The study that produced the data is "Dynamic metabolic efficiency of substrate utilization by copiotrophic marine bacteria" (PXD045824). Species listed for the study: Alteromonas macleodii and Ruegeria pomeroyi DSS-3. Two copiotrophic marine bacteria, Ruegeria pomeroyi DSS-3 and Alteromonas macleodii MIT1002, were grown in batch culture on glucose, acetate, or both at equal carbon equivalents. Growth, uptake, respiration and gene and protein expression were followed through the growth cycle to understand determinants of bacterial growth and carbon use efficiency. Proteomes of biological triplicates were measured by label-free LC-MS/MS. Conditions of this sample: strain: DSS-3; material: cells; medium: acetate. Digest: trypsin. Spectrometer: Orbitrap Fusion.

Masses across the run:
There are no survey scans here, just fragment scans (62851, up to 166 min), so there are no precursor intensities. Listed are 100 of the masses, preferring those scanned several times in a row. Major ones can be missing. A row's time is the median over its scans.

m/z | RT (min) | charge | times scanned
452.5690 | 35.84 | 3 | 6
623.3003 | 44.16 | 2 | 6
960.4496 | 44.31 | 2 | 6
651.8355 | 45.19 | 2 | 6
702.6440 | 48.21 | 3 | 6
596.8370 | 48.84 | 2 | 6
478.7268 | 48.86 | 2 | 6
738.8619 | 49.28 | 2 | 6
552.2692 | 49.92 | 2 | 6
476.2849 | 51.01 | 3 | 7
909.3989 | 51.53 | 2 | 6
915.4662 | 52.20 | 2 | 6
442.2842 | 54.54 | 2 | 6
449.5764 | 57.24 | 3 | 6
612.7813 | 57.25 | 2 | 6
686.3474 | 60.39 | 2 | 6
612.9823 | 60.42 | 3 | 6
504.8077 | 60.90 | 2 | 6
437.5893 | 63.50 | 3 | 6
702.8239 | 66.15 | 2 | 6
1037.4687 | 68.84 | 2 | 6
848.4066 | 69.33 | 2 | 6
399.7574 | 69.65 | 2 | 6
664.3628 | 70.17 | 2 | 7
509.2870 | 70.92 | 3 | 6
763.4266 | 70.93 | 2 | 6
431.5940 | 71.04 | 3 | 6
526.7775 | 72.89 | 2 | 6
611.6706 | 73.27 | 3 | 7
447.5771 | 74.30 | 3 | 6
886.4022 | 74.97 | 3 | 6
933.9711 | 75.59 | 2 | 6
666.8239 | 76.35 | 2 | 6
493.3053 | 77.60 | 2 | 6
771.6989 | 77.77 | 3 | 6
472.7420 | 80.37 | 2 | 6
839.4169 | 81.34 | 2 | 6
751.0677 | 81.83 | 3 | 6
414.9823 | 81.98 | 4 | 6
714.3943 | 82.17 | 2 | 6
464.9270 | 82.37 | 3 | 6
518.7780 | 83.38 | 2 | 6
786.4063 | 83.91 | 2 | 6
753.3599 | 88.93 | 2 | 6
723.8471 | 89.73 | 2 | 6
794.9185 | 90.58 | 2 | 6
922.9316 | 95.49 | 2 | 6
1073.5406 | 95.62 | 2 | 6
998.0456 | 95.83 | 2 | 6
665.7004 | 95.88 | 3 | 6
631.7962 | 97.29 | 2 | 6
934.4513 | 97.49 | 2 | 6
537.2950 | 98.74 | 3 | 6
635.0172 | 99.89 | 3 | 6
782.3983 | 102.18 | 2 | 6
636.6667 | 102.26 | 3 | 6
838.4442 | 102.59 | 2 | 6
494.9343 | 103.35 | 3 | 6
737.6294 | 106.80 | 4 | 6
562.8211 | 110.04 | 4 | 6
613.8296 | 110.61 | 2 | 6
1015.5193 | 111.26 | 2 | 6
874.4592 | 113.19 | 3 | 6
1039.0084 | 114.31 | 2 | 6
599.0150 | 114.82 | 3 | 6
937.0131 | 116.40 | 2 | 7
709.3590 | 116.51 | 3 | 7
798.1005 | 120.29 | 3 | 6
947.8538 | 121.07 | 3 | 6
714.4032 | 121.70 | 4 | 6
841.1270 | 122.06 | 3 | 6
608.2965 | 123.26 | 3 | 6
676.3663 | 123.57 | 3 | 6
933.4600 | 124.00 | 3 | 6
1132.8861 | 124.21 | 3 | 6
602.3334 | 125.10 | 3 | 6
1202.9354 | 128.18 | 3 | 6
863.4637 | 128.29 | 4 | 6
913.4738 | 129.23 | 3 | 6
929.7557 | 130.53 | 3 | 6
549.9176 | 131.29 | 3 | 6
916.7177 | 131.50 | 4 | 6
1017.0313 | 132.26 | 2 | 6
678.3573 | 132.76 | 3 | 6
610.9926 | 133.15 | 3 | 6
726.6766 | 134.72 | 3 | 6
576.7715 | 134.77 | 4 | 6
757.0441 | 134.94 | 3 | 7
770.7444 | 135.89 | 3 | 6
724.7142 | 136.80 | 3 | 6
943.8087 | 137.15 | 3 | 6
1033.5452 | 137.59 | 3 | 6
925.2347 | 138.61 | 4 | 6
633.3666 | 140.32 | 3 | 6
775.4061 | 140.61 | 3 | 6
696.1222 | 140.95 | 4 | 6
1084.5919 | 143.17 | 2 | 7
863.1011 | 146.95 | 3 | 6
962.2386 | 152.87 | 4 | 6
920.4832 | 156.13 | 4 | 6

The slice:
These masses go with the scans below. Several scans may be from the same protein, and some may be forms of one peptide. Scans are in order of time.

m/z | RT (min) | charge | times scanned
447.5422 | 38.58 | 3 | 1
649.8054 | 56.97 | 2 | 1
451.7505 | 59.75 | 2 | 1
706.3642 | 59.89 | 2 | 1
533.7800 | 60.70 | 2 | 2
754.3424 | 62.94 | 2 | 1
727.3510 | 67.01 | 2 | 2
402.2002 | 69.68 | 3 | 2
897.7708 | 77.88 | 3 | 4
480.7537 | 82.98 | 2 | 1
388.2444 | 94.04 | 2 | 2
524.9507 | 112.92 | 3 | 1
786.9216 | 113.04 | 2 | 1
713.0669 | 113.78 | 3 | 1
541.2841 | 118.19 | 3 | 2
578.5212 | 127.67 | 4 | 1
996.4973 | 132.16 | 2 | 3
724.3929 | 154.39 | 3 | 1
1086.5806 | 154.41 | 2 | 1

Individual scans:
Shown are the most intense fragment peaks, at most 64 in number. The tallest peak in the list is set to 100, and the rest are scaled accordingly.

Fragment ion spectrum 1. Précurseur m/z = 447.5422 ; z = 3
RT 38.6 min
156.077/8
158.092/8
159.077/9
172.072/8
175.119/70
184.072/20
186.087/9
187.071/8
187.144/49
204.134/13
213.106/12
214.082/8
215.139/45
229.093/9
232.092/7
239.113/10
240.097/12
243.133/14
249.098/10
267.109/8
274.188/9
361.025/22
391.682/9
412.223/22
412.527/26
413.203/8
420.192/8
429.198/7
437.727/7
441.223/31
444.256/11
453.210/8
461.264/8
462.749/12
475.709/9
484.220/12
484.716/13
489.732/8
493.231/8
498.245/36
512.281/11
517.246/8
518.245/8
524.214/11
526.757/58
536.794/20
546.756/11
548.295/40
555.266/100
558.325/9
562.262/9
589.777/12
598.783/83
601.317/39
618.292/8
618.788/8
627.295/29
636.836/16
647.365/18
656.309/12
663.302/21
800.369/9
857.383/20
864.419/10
Peptide: SGSGGNGC(+57.02)VSFRR
Estimated confidence: confident, 99%
From: GTPase Obg (obg, Q5LRY4)
Peaks accounted for: y1 175.12; y7²⁺ 441.22; y8²⁺ 498.25; y9²⁺ 526.76; y10²⁺ 555.27; y11²⁺ 598.78; y12²⁺ 627.30; b3 232.09; y1-NH3 158.09; y3-NH3 461.26; y4-NH3 548.30; y5-NH3 647.37; y7-NH3 864.42; y8-NH3²⁺ 489.73; y9-NH3²⁺ 518.25; y10-NH3²⁺ 546.76; y11-H2O²⁺ 589.78; y12-H2O²⁺ 618.29; b3-H2O 214.08; GN internal 172.07; GGN internal 229.09; y12-H2O²⁺ M+1 618.79

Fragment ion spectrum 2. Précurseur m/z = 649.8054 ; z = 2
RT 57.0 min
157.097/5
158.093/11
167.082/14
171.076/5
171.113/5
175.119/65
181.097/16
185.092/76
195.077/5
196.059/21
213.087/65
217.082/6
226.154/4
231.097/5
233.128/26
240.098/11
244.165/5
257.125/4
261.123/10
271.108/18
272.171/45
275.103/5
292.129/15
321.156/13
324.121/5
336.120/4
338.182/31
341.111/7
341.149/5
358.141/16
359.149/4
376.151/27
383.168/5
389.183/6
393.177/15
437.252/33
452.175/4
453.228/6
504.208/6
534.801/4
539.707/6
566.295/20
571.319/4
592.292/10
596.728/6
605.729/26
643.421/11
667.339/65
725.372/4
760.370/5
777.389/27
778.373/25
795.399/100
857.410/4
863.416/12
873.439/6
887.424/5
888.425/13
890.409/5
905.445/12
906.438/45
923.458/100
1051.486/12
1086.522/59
Peptide: DPYQQTEVYR
Estimated confidence: confident, 99%
From: Lipoprotein, putative (SPO0086, Q5LWP3)
Peaks accounted for: y1 175.12; y2 338.18; y3 437.25; y4 566.30; y5 667.34; y6 795.40; y7 923.46; y8 1086.52; y9²⁺ 592.29; b2 213.09; b3 376.15; b4 504.21; y1-NH3 158.09; y2-NH3 321.16; y6-H2O 777.39; y6-NH3 778.37; y7-H2O 905.45; y7-NH3 906.44; y7-H2O²⁺ 453.23; b2-H2O 195.08; b3-H2O 358.14; a2 185.09; TE internal 231.10; PY-CO internal 233.13; QQ internal 257.13; PY internal 261.12; YQ internal 292.13; PYQ internal 389.18

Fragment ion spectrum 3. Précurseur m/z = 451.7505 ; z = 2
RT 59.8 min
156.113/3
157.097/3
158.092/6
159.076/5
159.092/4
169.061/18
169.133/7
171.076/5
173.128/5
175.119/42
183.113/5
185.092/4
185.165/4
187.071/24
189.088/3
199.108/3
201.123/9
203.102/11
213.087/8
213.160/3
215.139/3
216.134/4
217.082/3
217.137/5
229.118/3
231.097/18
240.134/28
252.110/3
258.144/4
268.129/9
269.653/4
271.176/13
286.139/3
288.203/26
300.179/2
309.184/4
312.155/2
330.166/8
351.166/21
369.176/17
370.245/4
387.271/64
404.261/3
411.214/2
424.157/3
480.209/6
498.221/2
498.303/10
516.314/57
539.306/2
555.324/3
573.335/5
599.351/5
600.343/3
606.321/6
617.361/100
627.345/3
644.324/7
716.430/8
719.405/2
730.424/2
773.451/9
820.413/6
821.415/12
Peptide: EGVTEVLR
Estimated confidence: confident, 99%
From: GTPase Obg (obg, Q5LRY4)
Peaks accounted for: y1 175.12; y2 288.20; y3 387.27; y4 516.31; y5 617.36; y5²⁺ 309.18; y6 716.43; y7 773.45; b2 187.07; b3 286.14; y1-NH3 158.09; y2-NH3 271.18; y3-NH3 370.25; y4-H2O 498.30; y5-H2O 599.35; y5-H2O²⁺ 300.18; b2-H2O 169.06; b3-H2O 268.13; b4-H2O 369.18; b5-H2O 498.22; a2 159.08; a3 258.14; GV internal 157.10; VT-CO internal 173.13; VT-H2O internal 183.11; VL-CO internal 185.17; VT internal 201.12; TE-CO internal 203.10; TE-H2O internal 213.09; VL internal 213.16; EV internal 229.12; TE internal 231.10; VTE-H2O internal 312.16; VTE internal 330.17
Apparently also in the isolation window: NHDGVNEEWISDKTR/4 at m/z 450.71, with b2 252.11; y3 404.26; b4 424.16; y5 606.32; y6 719.41

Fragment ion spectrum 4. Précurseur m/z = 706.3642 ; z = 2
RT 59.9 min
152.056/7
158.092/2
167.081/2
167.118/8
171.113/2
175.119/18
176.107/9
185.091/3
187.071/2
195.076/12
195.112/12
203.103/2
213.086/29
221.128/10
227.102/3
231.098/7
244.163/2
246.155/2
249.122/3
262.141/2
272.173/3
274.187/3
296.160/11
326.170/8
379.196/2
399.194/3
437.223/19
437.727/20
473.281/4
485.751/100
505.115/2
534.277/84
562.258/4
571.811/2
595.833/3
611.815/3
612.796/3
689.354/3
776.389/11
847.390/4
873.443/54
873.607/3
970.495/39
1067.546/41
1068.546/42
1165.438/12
Peptide: ETLPPPSSENLAR via the M+1 peak
Estimated confidence: confident, 99%
From: Aminoglycoside phosphotransferase domain-containing protein (SPO3870, Q5LLQ2)
Peaks accounted for: y1 175.12; y2 246.16; y4 473.28; y6 689.35; y7 776.39; y8 873.44; y8²⁺ 437.22; y9 970.50; y9²⁺ 485.75; y10 1067.55; y10²⁺ 534.28; b2 231.10; y1-NH3 158.09; b2-H2O 213.09; b3-H2O 326.17; a2 203.10; PS-H2O internal 167.08; PP-CO internal 167.12; PS internal 185.09; PP internal 195.11; PPPS internal 379.20; y8²⁺ M+1 437.73; y10 M+1 1068.55

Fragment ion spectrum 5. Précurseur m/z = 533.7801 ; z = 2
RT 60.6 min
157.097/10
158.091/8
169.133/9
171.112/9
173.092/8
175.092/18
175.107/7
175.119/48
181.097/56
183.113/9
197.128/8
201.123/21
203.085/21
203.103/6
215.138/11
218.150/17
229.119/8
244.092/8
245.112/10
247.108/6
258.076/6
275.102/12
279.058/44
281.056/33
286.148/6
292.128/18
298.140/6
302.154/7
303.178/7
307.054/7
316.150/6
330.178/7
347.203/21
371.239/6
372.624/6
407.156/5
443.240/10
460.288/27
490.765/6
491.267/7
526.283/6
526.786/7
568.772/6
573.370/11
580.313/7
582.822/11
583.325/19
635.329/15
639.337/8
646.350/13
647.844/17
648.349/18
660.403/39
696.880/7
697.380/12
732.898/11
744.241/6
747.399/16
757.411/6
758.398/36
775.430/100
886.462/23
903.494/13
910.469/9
Peptide: YQDSLITAR
Estimated confidence: confident, 99%
From: Lipoprotein, putative (SPO0086, Q5LWP3)
Peaks accounted for: y1 175.12; y3 347.20; y4 460.29; y5 573.37; y6 660.40; y7 775.43; y8 903.49; b2 292.13; b3 407.16; y1-NH3 158.09; y3-NH3 330.18; y7-NH3 758.40; y8-NH3 886.46; y8-H2O²⁺ 443.24; b2-NH3 275.10; DSL-H2O internal 298.14; DSL internal 316.15

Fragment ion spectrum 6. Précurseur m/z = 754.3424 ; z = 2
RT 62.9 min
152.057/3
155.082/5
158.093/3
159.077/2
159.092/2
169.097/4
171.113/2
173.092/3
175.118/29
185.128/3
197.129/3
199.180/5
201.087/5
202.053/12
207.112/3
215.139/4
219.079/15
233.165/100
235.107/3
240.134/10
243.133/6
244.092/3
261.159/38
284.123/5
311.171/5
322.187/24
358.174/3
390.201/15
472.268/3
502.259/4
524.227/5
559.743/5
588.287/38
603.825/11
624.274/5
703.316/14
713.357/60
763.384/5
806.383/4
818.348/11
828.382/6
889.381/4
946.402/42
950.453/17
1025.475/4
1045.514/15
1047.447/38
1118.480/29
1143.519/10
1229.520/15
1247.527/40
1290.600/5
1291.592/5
Peptide: FIEATGADDHEFR
Estimated confidence: confident, 99%
From: Aminoglycoside phosphotransferase domain-containing protein (SPO3870, Q5LLQ2)
Peaks accounted for: y1 175.12; y2 322.19; y4 588.29; y5 703.32; y6 818.35; y7 889.38; y8 946.40; y9 1047.45; y9²⁺ 524.23; y10 1118.48; y10²⁺ 559.74; y11 1247.53; y11²⁺ 624.27; b2 261.16; b3 390.20; y1-NH3 158.09; y11-H2O 1229.52; a2 233.17; AT-H2O internal 155.08; TG internal 159.08; AT internal 173.09; EA internal 201.09; IE-CO internal 215.14; IE internal 243.13; GAD internal 244.09

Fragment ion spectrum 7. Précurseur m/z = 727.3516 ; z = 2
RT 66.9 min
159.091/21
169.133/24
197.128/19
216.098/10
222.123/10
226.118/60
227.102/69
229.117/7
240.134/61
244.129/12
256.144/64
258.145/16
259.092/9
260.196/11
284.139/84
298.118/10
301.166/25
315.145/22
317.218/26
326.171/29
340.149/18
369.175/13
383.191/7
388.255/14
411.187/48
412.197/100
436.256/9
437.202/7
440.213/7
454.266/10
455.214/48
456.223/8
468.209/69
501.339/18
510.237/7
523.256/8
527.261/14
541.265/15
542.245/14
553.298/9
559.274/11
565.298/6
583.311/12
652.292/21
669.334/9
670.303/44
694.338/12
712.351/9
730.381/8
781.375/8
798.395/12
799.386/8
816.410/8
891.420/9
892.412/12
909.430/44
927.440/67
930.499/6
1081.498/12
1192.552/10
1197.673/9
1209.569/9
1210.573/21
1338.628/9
Peptide: EKPVEESQPWQP
Estimated confidence: confident, 99%
From: GTPase Obg (obg, Q5LRY4)
Peaks accounted for: y2 244.13; y4 527.26; b2 258.15; b4 454.27; b5 583.31; b6 712.35; b7 799.39; b8 927.44; b10 1210.57; b11 1338.63; y2-H2O 226.12; y2-NH3 227.10; y3-H2O 412.20; y4-NH3 510.24; y9-H2O 1081.50; b2-H2O 240.13; b4-H2O 436.26; b5-H2O 565.30; b6-H2O 694.34; b7-H2O 781.38; b8-H2O 909.43; b8-H2O²⁺ 455.21; b10-H2O 1192.55; PVE internal 326.17; PVEES internal 542.25; PVEESQ internal 670.30; imm(W) 159.09

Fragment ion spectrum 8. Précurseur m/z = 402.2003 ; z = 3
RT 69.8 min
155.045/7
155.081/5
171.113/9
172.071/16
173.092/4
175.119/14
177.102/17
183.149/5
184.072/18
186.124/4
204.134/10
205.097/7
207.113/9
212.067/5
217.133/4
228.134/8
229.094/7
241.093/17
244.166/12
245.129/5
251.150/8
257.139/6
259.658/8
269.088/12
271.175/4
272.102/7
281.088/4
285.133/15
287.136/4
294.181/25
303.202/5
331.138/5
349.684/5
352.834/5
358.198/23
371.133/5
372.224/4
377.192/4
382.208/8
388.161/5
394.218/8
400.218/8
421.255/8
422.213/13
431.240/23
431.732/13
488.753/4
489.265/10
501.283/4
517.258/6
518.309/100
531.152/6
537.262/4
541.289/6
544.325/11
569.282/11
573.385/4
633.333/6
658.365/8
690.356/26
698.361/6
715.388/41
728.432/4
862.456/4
Peptide: GGNGGFGNLHFK
Estimated confidence: confident, 98%
From: GTPase Obg (obg, Q5LRY4)
Peaks accounted for: y2 294.18; y3 431.24; y4 544.33; y5 658.37; y6 715.39; y6²⁺ 358.20; y7 862.46; y7²⁺ 431.73; y9²⁺ 488.75; b3 229.09; y6-NH3 698.36; y6-NH3²⁺ 349.68; y10-NH3²⁺ 537.26; b3-NH3 212.07; b4-NH3 269.09; GNLH internal 422.21

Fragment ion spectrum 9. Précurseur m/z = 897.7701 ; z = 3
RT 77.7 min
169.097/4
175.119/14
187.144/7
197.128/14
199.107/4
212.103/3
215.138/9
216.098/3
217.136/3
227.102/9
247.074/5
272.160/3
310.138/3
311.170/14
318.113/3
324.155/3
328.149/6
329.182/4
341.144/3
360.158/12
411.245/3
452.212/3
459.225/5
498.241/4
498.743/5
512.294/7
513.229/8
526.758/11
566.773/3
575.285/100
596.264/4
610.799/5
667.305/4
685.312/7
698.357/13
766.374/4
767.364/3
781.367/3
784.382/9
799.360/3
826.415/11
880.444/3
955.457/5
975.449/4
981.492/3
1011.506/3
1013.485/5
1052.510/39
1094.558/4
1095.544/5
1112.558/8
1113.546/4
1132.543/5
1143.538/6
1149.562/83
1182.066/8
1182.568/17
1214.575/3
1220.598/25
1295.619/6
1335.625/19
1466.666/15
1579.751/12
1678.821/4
Peptide: LTNPETGQTAVLMDAPPEQGETVHR
Estimated confidence: confident, 98%
From: Aminoglycoside phosphotransferase domain-containing protein (SPO3870, Q5LLQ2)
Peaks accounted for: y1 175.12; y3 411.25; y4 512.29; y6 698.36; y7 826.42; y8 955.46; y9 1052.51; y9²⁺ 526.76; y10 1149.56; y10²⁺ 575.29; y11 1220.60; y11²⁺ 610.80; y12 1335.63; y13 1466.67; y14 1579.75; y15 1678.82; y22²⁺ 1182.07; b2 215.14; b3 329.18; b10 1013.49; b11 1112.56; y10-NH3 1132.54; y10-NH3²⁺ 566.77; y14-H2O²⁺ 781.37; b2-H2O 197.13; b3-H2O 311.17; a2 187.14; AP internal 169.10; PE-CO internal 199.11; NP internal 212.10; TN internal 216.10; PE internal 227.10; MD internal 247.07; TAV internal 272.16; PET-H2O internal 310.14; MDA internal 318.11; PPE internal 324.16; PET internal 328.15; NPE internal 341.14; LMD internal 360.16; PPEQ internal 452.21; VLMD internal 459.23; PETGQ internal 513.23; y22²⁺ M+1 1182.57

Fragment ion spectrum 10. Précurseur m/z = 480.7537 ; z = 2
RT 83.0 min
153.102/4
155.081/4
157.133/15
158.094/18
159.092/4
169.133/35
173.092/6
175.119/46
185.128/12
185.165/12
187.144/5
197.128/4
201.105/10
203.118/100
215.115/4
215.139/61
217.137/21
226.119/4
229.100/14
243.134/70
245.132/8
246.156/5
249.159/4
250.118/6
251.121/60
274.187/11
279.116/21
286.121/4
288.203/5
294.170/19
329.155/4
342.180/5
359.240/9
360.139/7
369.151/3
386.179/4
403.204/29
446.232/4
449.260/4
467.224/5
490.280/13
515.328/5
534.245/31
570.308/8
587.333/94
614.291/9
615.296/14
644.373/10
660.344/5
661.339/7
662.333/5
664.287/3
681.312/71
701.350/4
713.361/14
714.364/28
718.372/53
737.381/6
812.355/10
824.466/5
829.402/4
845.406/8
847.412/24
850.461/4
Peptide: IEMPMIAR
Estimated confidence: confident, 99%
From: Aminoglycoside phosphotransferase domain-containing protein (SPO3870, Q5LLQ2)
Peaks accounted for: y1 175.12; y2 246.16; y3 359.24; y4 490.28; y5 587.33; y5²⁺ 294.17; y6 718.37; y7 847.41; b2 243.13; y1-NH3 158.09; y5-NH3 570.31; y6-NH3 701.35; y7-H2O 829.40; a2 215.14; MPM internal 360.14
Apparently also in the isolation window: FMFMGNGR/2 at m/z 480.21, with b2 279.12; y4 403.20; y5 534.25; y6 681.31; y7 812.36

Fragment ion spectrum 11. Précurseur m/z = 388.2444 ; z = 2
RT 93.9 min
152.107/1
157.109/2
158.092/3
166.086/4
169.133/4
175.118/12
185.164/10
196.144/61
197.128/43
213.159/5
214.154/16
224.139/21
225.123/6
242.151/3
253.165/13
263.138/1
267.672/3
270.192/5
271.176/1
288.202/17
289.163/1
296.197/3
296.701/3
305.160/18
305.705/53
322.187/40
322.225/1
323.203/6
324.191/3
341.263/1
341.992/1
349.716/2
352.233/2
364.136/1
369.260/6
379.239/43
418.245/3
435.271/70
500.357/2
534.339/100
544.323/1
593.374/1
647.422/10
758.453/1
Peptide: VLAGLFR
Estimated confidence: leaning, 75%
From: Alpha/beta hydrolase (KBY27_02655, A0A9Q3WIZ4), if the peptide is right
Peaks accounted for: y1 175.12; y2 322.19; y3 435.27; b2 213.16; y1-H2O 157.11; y1-NH3 158.09; y2-NH3 305.16; y3-NH3 418.25; b4-H2O 323.20; a2 185.16; prec-H2O²⁺ 379.24; LAG internal 242.15

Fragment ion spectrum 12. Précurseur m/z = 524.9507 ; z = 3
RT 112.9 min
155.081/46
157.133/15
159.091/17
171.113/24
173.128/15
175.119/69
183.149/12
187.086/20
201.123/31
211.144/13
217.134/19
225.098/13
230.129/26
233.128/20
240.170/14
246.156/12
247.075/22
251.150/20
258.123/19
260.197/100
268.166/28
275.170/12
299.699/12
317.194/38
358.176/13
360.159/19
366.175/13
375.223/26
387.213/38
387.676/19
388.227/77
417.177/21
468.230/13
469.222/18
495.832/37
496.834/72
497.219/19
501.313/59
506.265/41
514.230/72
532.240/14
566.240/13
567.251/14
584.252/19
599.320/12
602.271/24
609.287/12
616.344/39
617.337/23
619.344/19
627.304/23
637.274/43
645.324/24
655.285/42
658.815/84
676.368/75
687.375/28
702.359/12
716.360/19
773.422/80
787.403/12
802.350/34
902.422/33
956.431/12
Peptide: GLPPYSSLAADLAAAR
Estimated confidence: confident, 99%
From: Uncharacterized protein (SPOA0396, Q5LKI5)
Peaks accounted for: y1 175.12; y2 246.16; y3 317.19; y4 388.23; y5 501.31; y6 616.34; y7 687.38; b2 171.11; b3 268.17; y6-NH3 599.32; a3 240.17; PPY internal 358.18; PPYSS internal 532.24; PPYSSL internal 645.32
Apparently also in the isolation window: MDLHSAFPGIMDLK/3 at m/z 525.60, with b2 247.08; y2 260.20; b3 360.16; y3 375.22; b4 497.22; y4 506.27; b5 584.25; y5 619.34; b6 655.29; y6 676.37; y7 773.42; b7 802.35; b9 956.43

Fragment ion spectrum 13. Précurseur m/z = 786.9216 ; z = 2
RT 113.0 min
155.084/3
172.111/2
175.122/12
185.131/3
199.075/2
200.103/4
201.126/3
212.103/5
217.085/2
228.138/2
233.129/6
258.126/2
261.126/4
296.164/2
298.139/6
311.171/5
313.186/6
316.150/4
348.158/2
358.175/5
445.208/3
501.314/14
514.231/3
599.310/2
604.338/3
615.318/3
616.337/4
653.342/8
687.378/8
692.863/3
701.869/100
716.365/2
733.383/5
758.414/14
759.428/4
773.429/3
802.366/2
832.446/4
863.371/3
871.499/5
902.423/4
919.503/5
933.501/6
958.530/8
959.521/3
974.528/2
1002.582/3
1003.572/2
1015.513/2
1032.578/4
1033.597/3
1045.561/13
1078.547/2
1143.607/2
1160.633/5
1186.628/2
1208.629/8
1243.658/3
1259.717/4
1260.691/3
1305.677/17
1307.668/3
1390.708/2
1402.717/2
The same neutral mass as scan 12, in a different charge state and at about the same time. The peaks in common include that scan's y5, y6 and y7.
Peptide: GLPPYSSLAADLAAAR
Estimated confidence: confident, 99%
From: Uncharacterized protein (SPOA0396, Q5LKI5)
Peaks accounted for: y5 501.31; y6 616.34; y7 687.38; y8 758.41; y9 871.50; y10 958.53; y11 1045.56; y12 1208.63; y13 1305.68; y13²⁺ 653.34; y14²⁺ 701.87; b6 615.32; y6-NH3 599.31; y14-H2O²⁺ 692.86; PPY internal 358.18; PPYS internal 445.21

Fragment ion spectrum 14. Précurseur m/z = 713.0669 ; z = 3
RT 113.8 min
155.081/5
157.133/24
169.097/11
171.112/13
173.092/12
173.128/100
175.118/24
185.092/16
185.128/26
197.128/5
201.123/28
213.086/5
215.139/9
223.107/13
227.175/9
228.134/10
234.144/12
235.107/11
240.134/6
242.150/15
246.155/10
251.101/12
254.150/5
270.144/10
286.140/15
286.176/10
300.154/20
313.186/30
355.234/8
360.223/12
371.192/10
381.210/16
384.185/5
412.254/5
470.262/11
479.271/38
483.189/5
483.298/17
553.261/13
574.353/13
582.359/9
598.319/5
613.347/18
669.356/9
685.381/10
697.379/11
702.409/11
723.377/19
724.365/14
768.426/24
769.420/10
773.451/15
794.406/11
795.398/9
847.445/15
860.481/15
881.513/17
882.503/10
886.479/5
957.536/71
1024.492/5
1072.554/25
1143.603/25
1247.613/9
Peptide: ALQVAVDALIADPSAQTLAAAK
Estimated confidence: confident, 99%
From: Lipoprotein, putative (SPO0086, Q5LWP3)
Peaks accounted for: y4 360.22; y6 574.35; y7 702.41; y8 773.45; y9 860.48; y10 957.54; y10²⁺ 479.27; y11 1072.55; y12 1143.60; y14²⁺ 685.38; b2 185.13; b3 313.19; b4 412.25; b5 483.30; b6 582.36; b7 697.38; b8 768.43; b9 881.51; y2-NH3 201.12; y10-H2O²⁺ 470.26; y16-H2O²⁺ 769.42; a2 157.13; VA internal 171.11; PS internal 185.09; TL-H2O internal 197.13; DP internal 213.09; TL internal 215.14; LI internal 227.18; QV internal 228.13; LQ internal 242.15; AVD internal 286.14; TLA internal 286.18; DAL internal 300.15; PSAQ internal 384.19; PSAQTL internal 598.32

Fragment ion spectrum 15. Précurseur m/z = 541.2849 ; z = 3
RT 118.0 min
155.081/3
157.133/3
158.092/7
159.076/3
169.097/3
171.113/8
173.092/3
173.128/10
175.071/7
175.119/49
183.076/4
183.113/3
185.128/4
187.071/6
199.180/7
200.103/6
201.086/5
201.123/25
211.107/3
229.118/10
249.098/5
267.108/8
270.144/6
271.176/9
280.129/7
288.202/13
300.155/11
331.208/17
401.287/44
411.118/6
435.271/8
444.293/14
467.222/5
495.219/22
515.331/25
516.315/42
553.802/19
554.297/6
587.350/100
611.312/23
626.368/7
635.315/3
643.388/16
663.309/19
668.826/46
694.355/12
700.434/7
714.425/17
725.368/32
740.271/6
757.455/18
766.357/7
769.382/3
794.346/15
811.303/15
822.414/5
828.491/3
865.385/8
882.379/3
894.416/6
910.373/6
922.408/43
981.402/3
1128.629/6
Peptide: DLEHPAMAGIADLLR
Estimated confidence: confident, 99%
From: Aminoglycoside phosphotransferase domain-containing protein (SPO3870, Q5LLQ2)
Peaks accounted for: y1 175.12; y2 288.20; y3 401.29; y4 516.32; y5 587.35; y6 700.43; y7 757.46; y8 828.49; b2 229.12; b4 495.22; b6 663.31; b7 794.35; b8 865.39; b9 922.41; y1-NH3 158.09; y2-NH3 271.18; b2-H2O 211.11; a2 201.12; a4 467.22; a6 635.32; a7 766.36; a9 894.42; IA-CO internal 157.13; AD-CO internal 159.08; PA internal 169.10; GI internal 171.11; IA internal 185.13; AD internal 187.07; EH-H2O internal 249.10; EH internal 267.11; IAD internal 300.16

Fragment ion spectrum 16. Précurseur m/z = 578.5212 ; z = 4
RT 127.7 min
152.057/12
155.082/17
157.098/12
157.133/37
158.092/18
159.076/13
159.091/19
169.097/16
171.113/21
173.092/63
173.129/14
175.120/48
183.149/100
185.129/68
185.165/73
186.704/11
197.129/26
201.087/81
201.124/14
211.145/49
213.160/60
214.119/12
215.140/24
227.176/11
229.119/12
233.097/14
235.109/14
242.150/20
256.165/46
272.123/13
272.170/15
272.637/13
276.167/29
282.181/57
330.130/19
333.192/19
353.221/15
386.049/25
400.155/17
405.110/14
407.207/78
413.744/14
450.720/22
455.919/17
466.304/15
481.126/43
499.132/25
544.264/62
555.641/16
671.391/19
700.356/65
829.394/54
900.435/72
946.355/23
Peptide: no confident match

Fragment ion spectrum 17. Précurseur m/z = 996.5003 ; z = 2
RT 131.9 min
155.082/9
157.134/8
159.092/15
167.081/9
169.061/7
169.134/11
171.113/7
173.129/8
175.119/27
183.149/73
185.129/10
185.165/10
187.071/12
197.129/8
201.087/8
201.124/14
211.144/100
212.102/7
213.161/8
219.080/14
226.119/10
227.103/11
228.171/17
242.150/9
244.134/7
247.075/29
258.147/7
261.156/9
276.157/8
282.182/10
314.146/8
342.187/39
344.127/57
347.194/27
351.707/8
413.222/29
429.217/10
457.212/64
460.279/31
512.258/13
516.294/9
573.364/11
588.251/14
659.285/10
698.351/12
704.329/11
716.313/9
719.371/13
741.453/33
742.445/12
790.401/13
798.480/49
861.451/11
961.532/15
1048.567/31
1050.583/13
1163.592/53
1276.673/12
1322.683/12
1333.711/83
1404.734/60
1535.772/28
Peptide: DMPLMAGLDSYGPALLAEK
Estimated confidence: fairly confident, 90%
From: Aminoglycoside phosphotransferase domain-containing protein (SPO3870, Q5LLQ2)
Peaks accounted for: y2 276.16; y3 347.19; y4 460.28; y5 573.36; y7 741.45; y8 798.48; y9 961.53; y10 1048.57; y11 1163.59; y12 1276.67; y13 1333.71; y14 1404.73; y15 1535.77; b2 247.08; b3 344.13; b4 457.21; b5 588.25; b6 659.29; b7 716.31; y2-H2O 258.15; a2 219.08; a4 429.22; GP internal 155.08; AL-CO internal 157.13; GL internal 171.11; PL-CO internal 183.15; AL internal 185.13; AE internal 201.09; PL internal 211.14; GPA internal 226.12; AGL internal 242.15; PAL internal 282.18; MPL internal 342.19; PLMA internal 413.22

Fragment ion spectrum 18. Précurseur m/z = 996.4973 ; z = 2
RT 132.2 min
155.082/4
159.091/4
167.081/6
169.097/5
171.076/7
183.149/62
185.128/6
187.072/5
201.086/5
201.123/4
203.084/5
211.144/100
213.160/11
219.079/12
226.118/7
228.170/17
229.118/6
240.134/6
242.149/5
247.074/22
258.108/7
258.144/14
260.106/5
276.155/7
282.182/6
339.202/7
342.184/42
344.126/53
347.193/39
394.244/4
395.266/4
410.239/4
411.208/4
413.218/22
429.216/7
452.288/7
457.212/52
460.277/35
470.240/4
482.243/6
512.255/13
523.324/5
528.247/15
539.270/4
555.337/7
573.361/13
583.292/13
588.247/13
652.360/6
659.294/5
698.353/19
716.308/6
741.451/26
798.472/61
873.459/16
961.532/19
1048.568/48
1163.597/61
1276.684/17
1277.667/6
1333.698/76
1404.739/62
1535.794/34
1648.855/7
Same precursor as scan 17 and at about the same time. Recurring here: scan 17's y8, y9, y10, y11, y12, y13, y14 and y15.
Peptide: DMPLMAGLDSYGPALLAEK
Estimated confidence: confident, 99%
From: Aminoglycoside phosphotransferase domain-containing protein (SPO3870, Q5LLQ2)
Peaks accounted for: y2 276.16; y3 347.19; y4 460.28; y5 573.36; y7 741.45; y8 798.47; y9 961.53; y10 1048.57; y11 1163.60; y12 1276.68; y13 1333.70; y14 1404.74; y15 1535.79; y16 1648.86; y17²⁺ 873.46; b2 247.07; b3 344.13; b4 457.21; b5 588.25; b6 659.29; b7 716.31; y2-H2O 258.14; a2 219.08; a4 429.22; GP internal 155.08; PA internal 169.10; PL-CO internal 183.15; AL internal 185.13; AE internal 201.09; LD-CO internal 201.12; MA internal 203.08; PL internal 211.14; GPA internal 226.12; LD internal 229.12; AGL internal 242.15; MAG internal 260.11; PAL internal 282.18; GPAL internal 339.20; MPL internal 342.18; PALL internal 395.27; PLMAG internal 470.24

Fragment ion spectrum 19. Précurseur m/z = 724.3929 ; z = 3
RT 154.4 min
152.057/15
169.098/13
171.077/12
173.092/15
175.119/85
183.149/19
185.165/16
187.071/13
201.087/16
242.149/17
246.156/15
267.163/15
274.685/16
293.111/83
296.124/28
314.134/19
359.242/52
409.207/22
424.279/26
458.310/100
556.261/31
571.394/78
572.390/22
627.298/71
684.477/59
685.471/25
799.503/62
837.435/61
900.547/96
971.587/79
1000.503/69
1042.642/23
Peptide: DPTLEAPLYEAATDLLVALR
Estimated confidence: confident, 99%
From: Aminoglycoside phosphotransferase domain-containing protein (SPO3870, Q5LLQ2)
Peaks accounted for: y1 175.12; y3 359.24; y4 458.31; y5 571.39; y6 684.48; y7 799.50; y8 900.55; y9 971.59; b3 314.13; b5 556.26; b6 627.30; b8 837.44; b9 1000.50; b3-H2O 296.12; b4-H2O 409.21; AP internal 169.10; AT internal 173.09; EA internal 201.09; YE internal 293.11

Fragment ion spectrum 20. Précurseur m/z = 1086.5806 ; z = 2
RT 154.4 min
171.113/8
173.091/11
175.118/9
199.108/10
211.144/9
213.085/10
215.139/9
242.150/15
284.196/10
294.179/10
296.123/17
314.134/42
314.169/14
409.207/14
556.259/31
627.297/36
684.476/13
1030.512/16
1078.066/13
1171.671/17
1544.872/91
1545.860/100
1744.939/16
Peptide: DPTLEAPLYEAATDLLVALR via the M+1 peak
Estimated confidence: fairly confident, 90%
From: Aminoglycoside phosphotransferase domain-containing protein (SPO3870, Q5LLQ2)
Peaks accounted for: y1 175.12; y6 684.48; y11 1171.67; y14 1544.87; y16 1744.94; b2 213.09; b3 314.13; b5 556.26; b6 627.30; b3-H2O 296.12; b4-H2O 409.21; VA internal 171.11; AT internal 173.09; PT internal 199.11; PL internal 211.14; TL internal 215.14; LVA internal 284.20; LEA internal 314.17

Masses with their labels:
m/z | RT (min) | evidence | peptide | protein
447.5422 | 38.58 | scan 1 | SGSGGNGC(+57.02)VSFRR | obg
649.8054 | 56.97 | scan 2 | DPYQQTEVYR | Lipoprotein, putative (Q5LWP3)
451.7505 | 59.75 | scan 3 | EGVTEVLR | obg
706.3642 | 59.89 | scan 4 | ETLPPPSSENLAR via the M+1 peak | Aminoglycoside phosphotransferase domain-containing protein (Q5LLQ2)
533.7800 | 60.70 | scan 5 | YQDSLITAR | Lipoprotein, putative (Q5LWP3)
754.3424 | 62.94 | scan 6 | FIEATGADDHEFR | Aminoglycoside phosphotransferase domain-containing protein (Q5LLQ2)
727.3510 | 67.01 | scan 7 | EKPVEESQPWQP | obg
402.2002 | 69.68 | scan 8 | GGNGGFGNLHFK | obg
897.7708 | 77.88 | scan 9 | LTNPETGQTAVLMDAPPEQGETVHR | Aminoglycoside phosphotransferase domain-containing protein (Q5LLQ2)
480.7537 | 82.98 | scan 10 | IEMPMIAR | Aminoglycoside phosphotransferase domain-containing protein (Q5LLQ2)
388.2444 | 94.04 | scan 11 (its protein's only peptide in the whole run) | VLAGLFR (uncertain) | Alpha/beta hydrolase (A0A9Q3WIZ4), if the peptide is right (rests on one peptide)
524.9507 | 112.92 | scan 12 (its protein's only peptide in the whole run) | GLPPYSSLAADLAAAR | Uncharacterized protein (Q5LKI5) (rests on one peptide)
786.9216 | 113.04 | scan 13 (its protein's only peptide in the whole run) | GLPPYSSLAADLAAAR | Uncharacterized protein (Q5LKI5) (rests on one peptide)
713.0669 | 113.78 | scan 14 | ALQVAVDALIADPSAQTLAAAK | Lipoprotein, putative (Q5LWP3)
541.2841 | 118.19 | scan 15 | DLEHPAMAGIADLLR | Aminoglycoside phosphotransferase domain-containing protein (Q5LLQ2)
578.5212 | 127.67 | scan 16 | unknown | -
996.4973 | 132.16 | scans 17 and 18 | DMPLMAGLDSYGPALLAEK | Aminoglycoside phosphotransferase domain-containing protein (Q5LLQ2)
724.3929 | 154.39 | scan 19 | DPTLEAPLYEAATDLLVALR | Aminoglycoside phosphotransferase domain-containing protein (Q5LLQ2)
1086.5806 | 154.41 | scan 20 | DPTLEAPLYEAATDLLVALR via the M+1 peak | Aminoglycoside phosphotransferase domain-containing protein (Q5LLQ2)

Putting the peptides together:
- Scans 1, 3, 7 and 8: 4 peptides of GTPase Obg (obg, Q5LRY4). These scans cover residues 13-25, 120-131, 313-320 and 333-344 of its 344 residues.
- Scans 2, 5 and 14: 3 peptides of Lipoprotein, putative (SPO0086, Q5LWP3). These scans cover residues 39-69 and 77-86 of its 420 residues.
- Scans 4, 6, 9, 10, 15, 17, 18, 19 and 20: 7 peptides of Aminoglycoside phosphotransferase domain-containing protein (SPO3870, Q5LLQ2). These scans cover residues 46-70, 115-153, 249-269 and 313-340 of its 344 residues.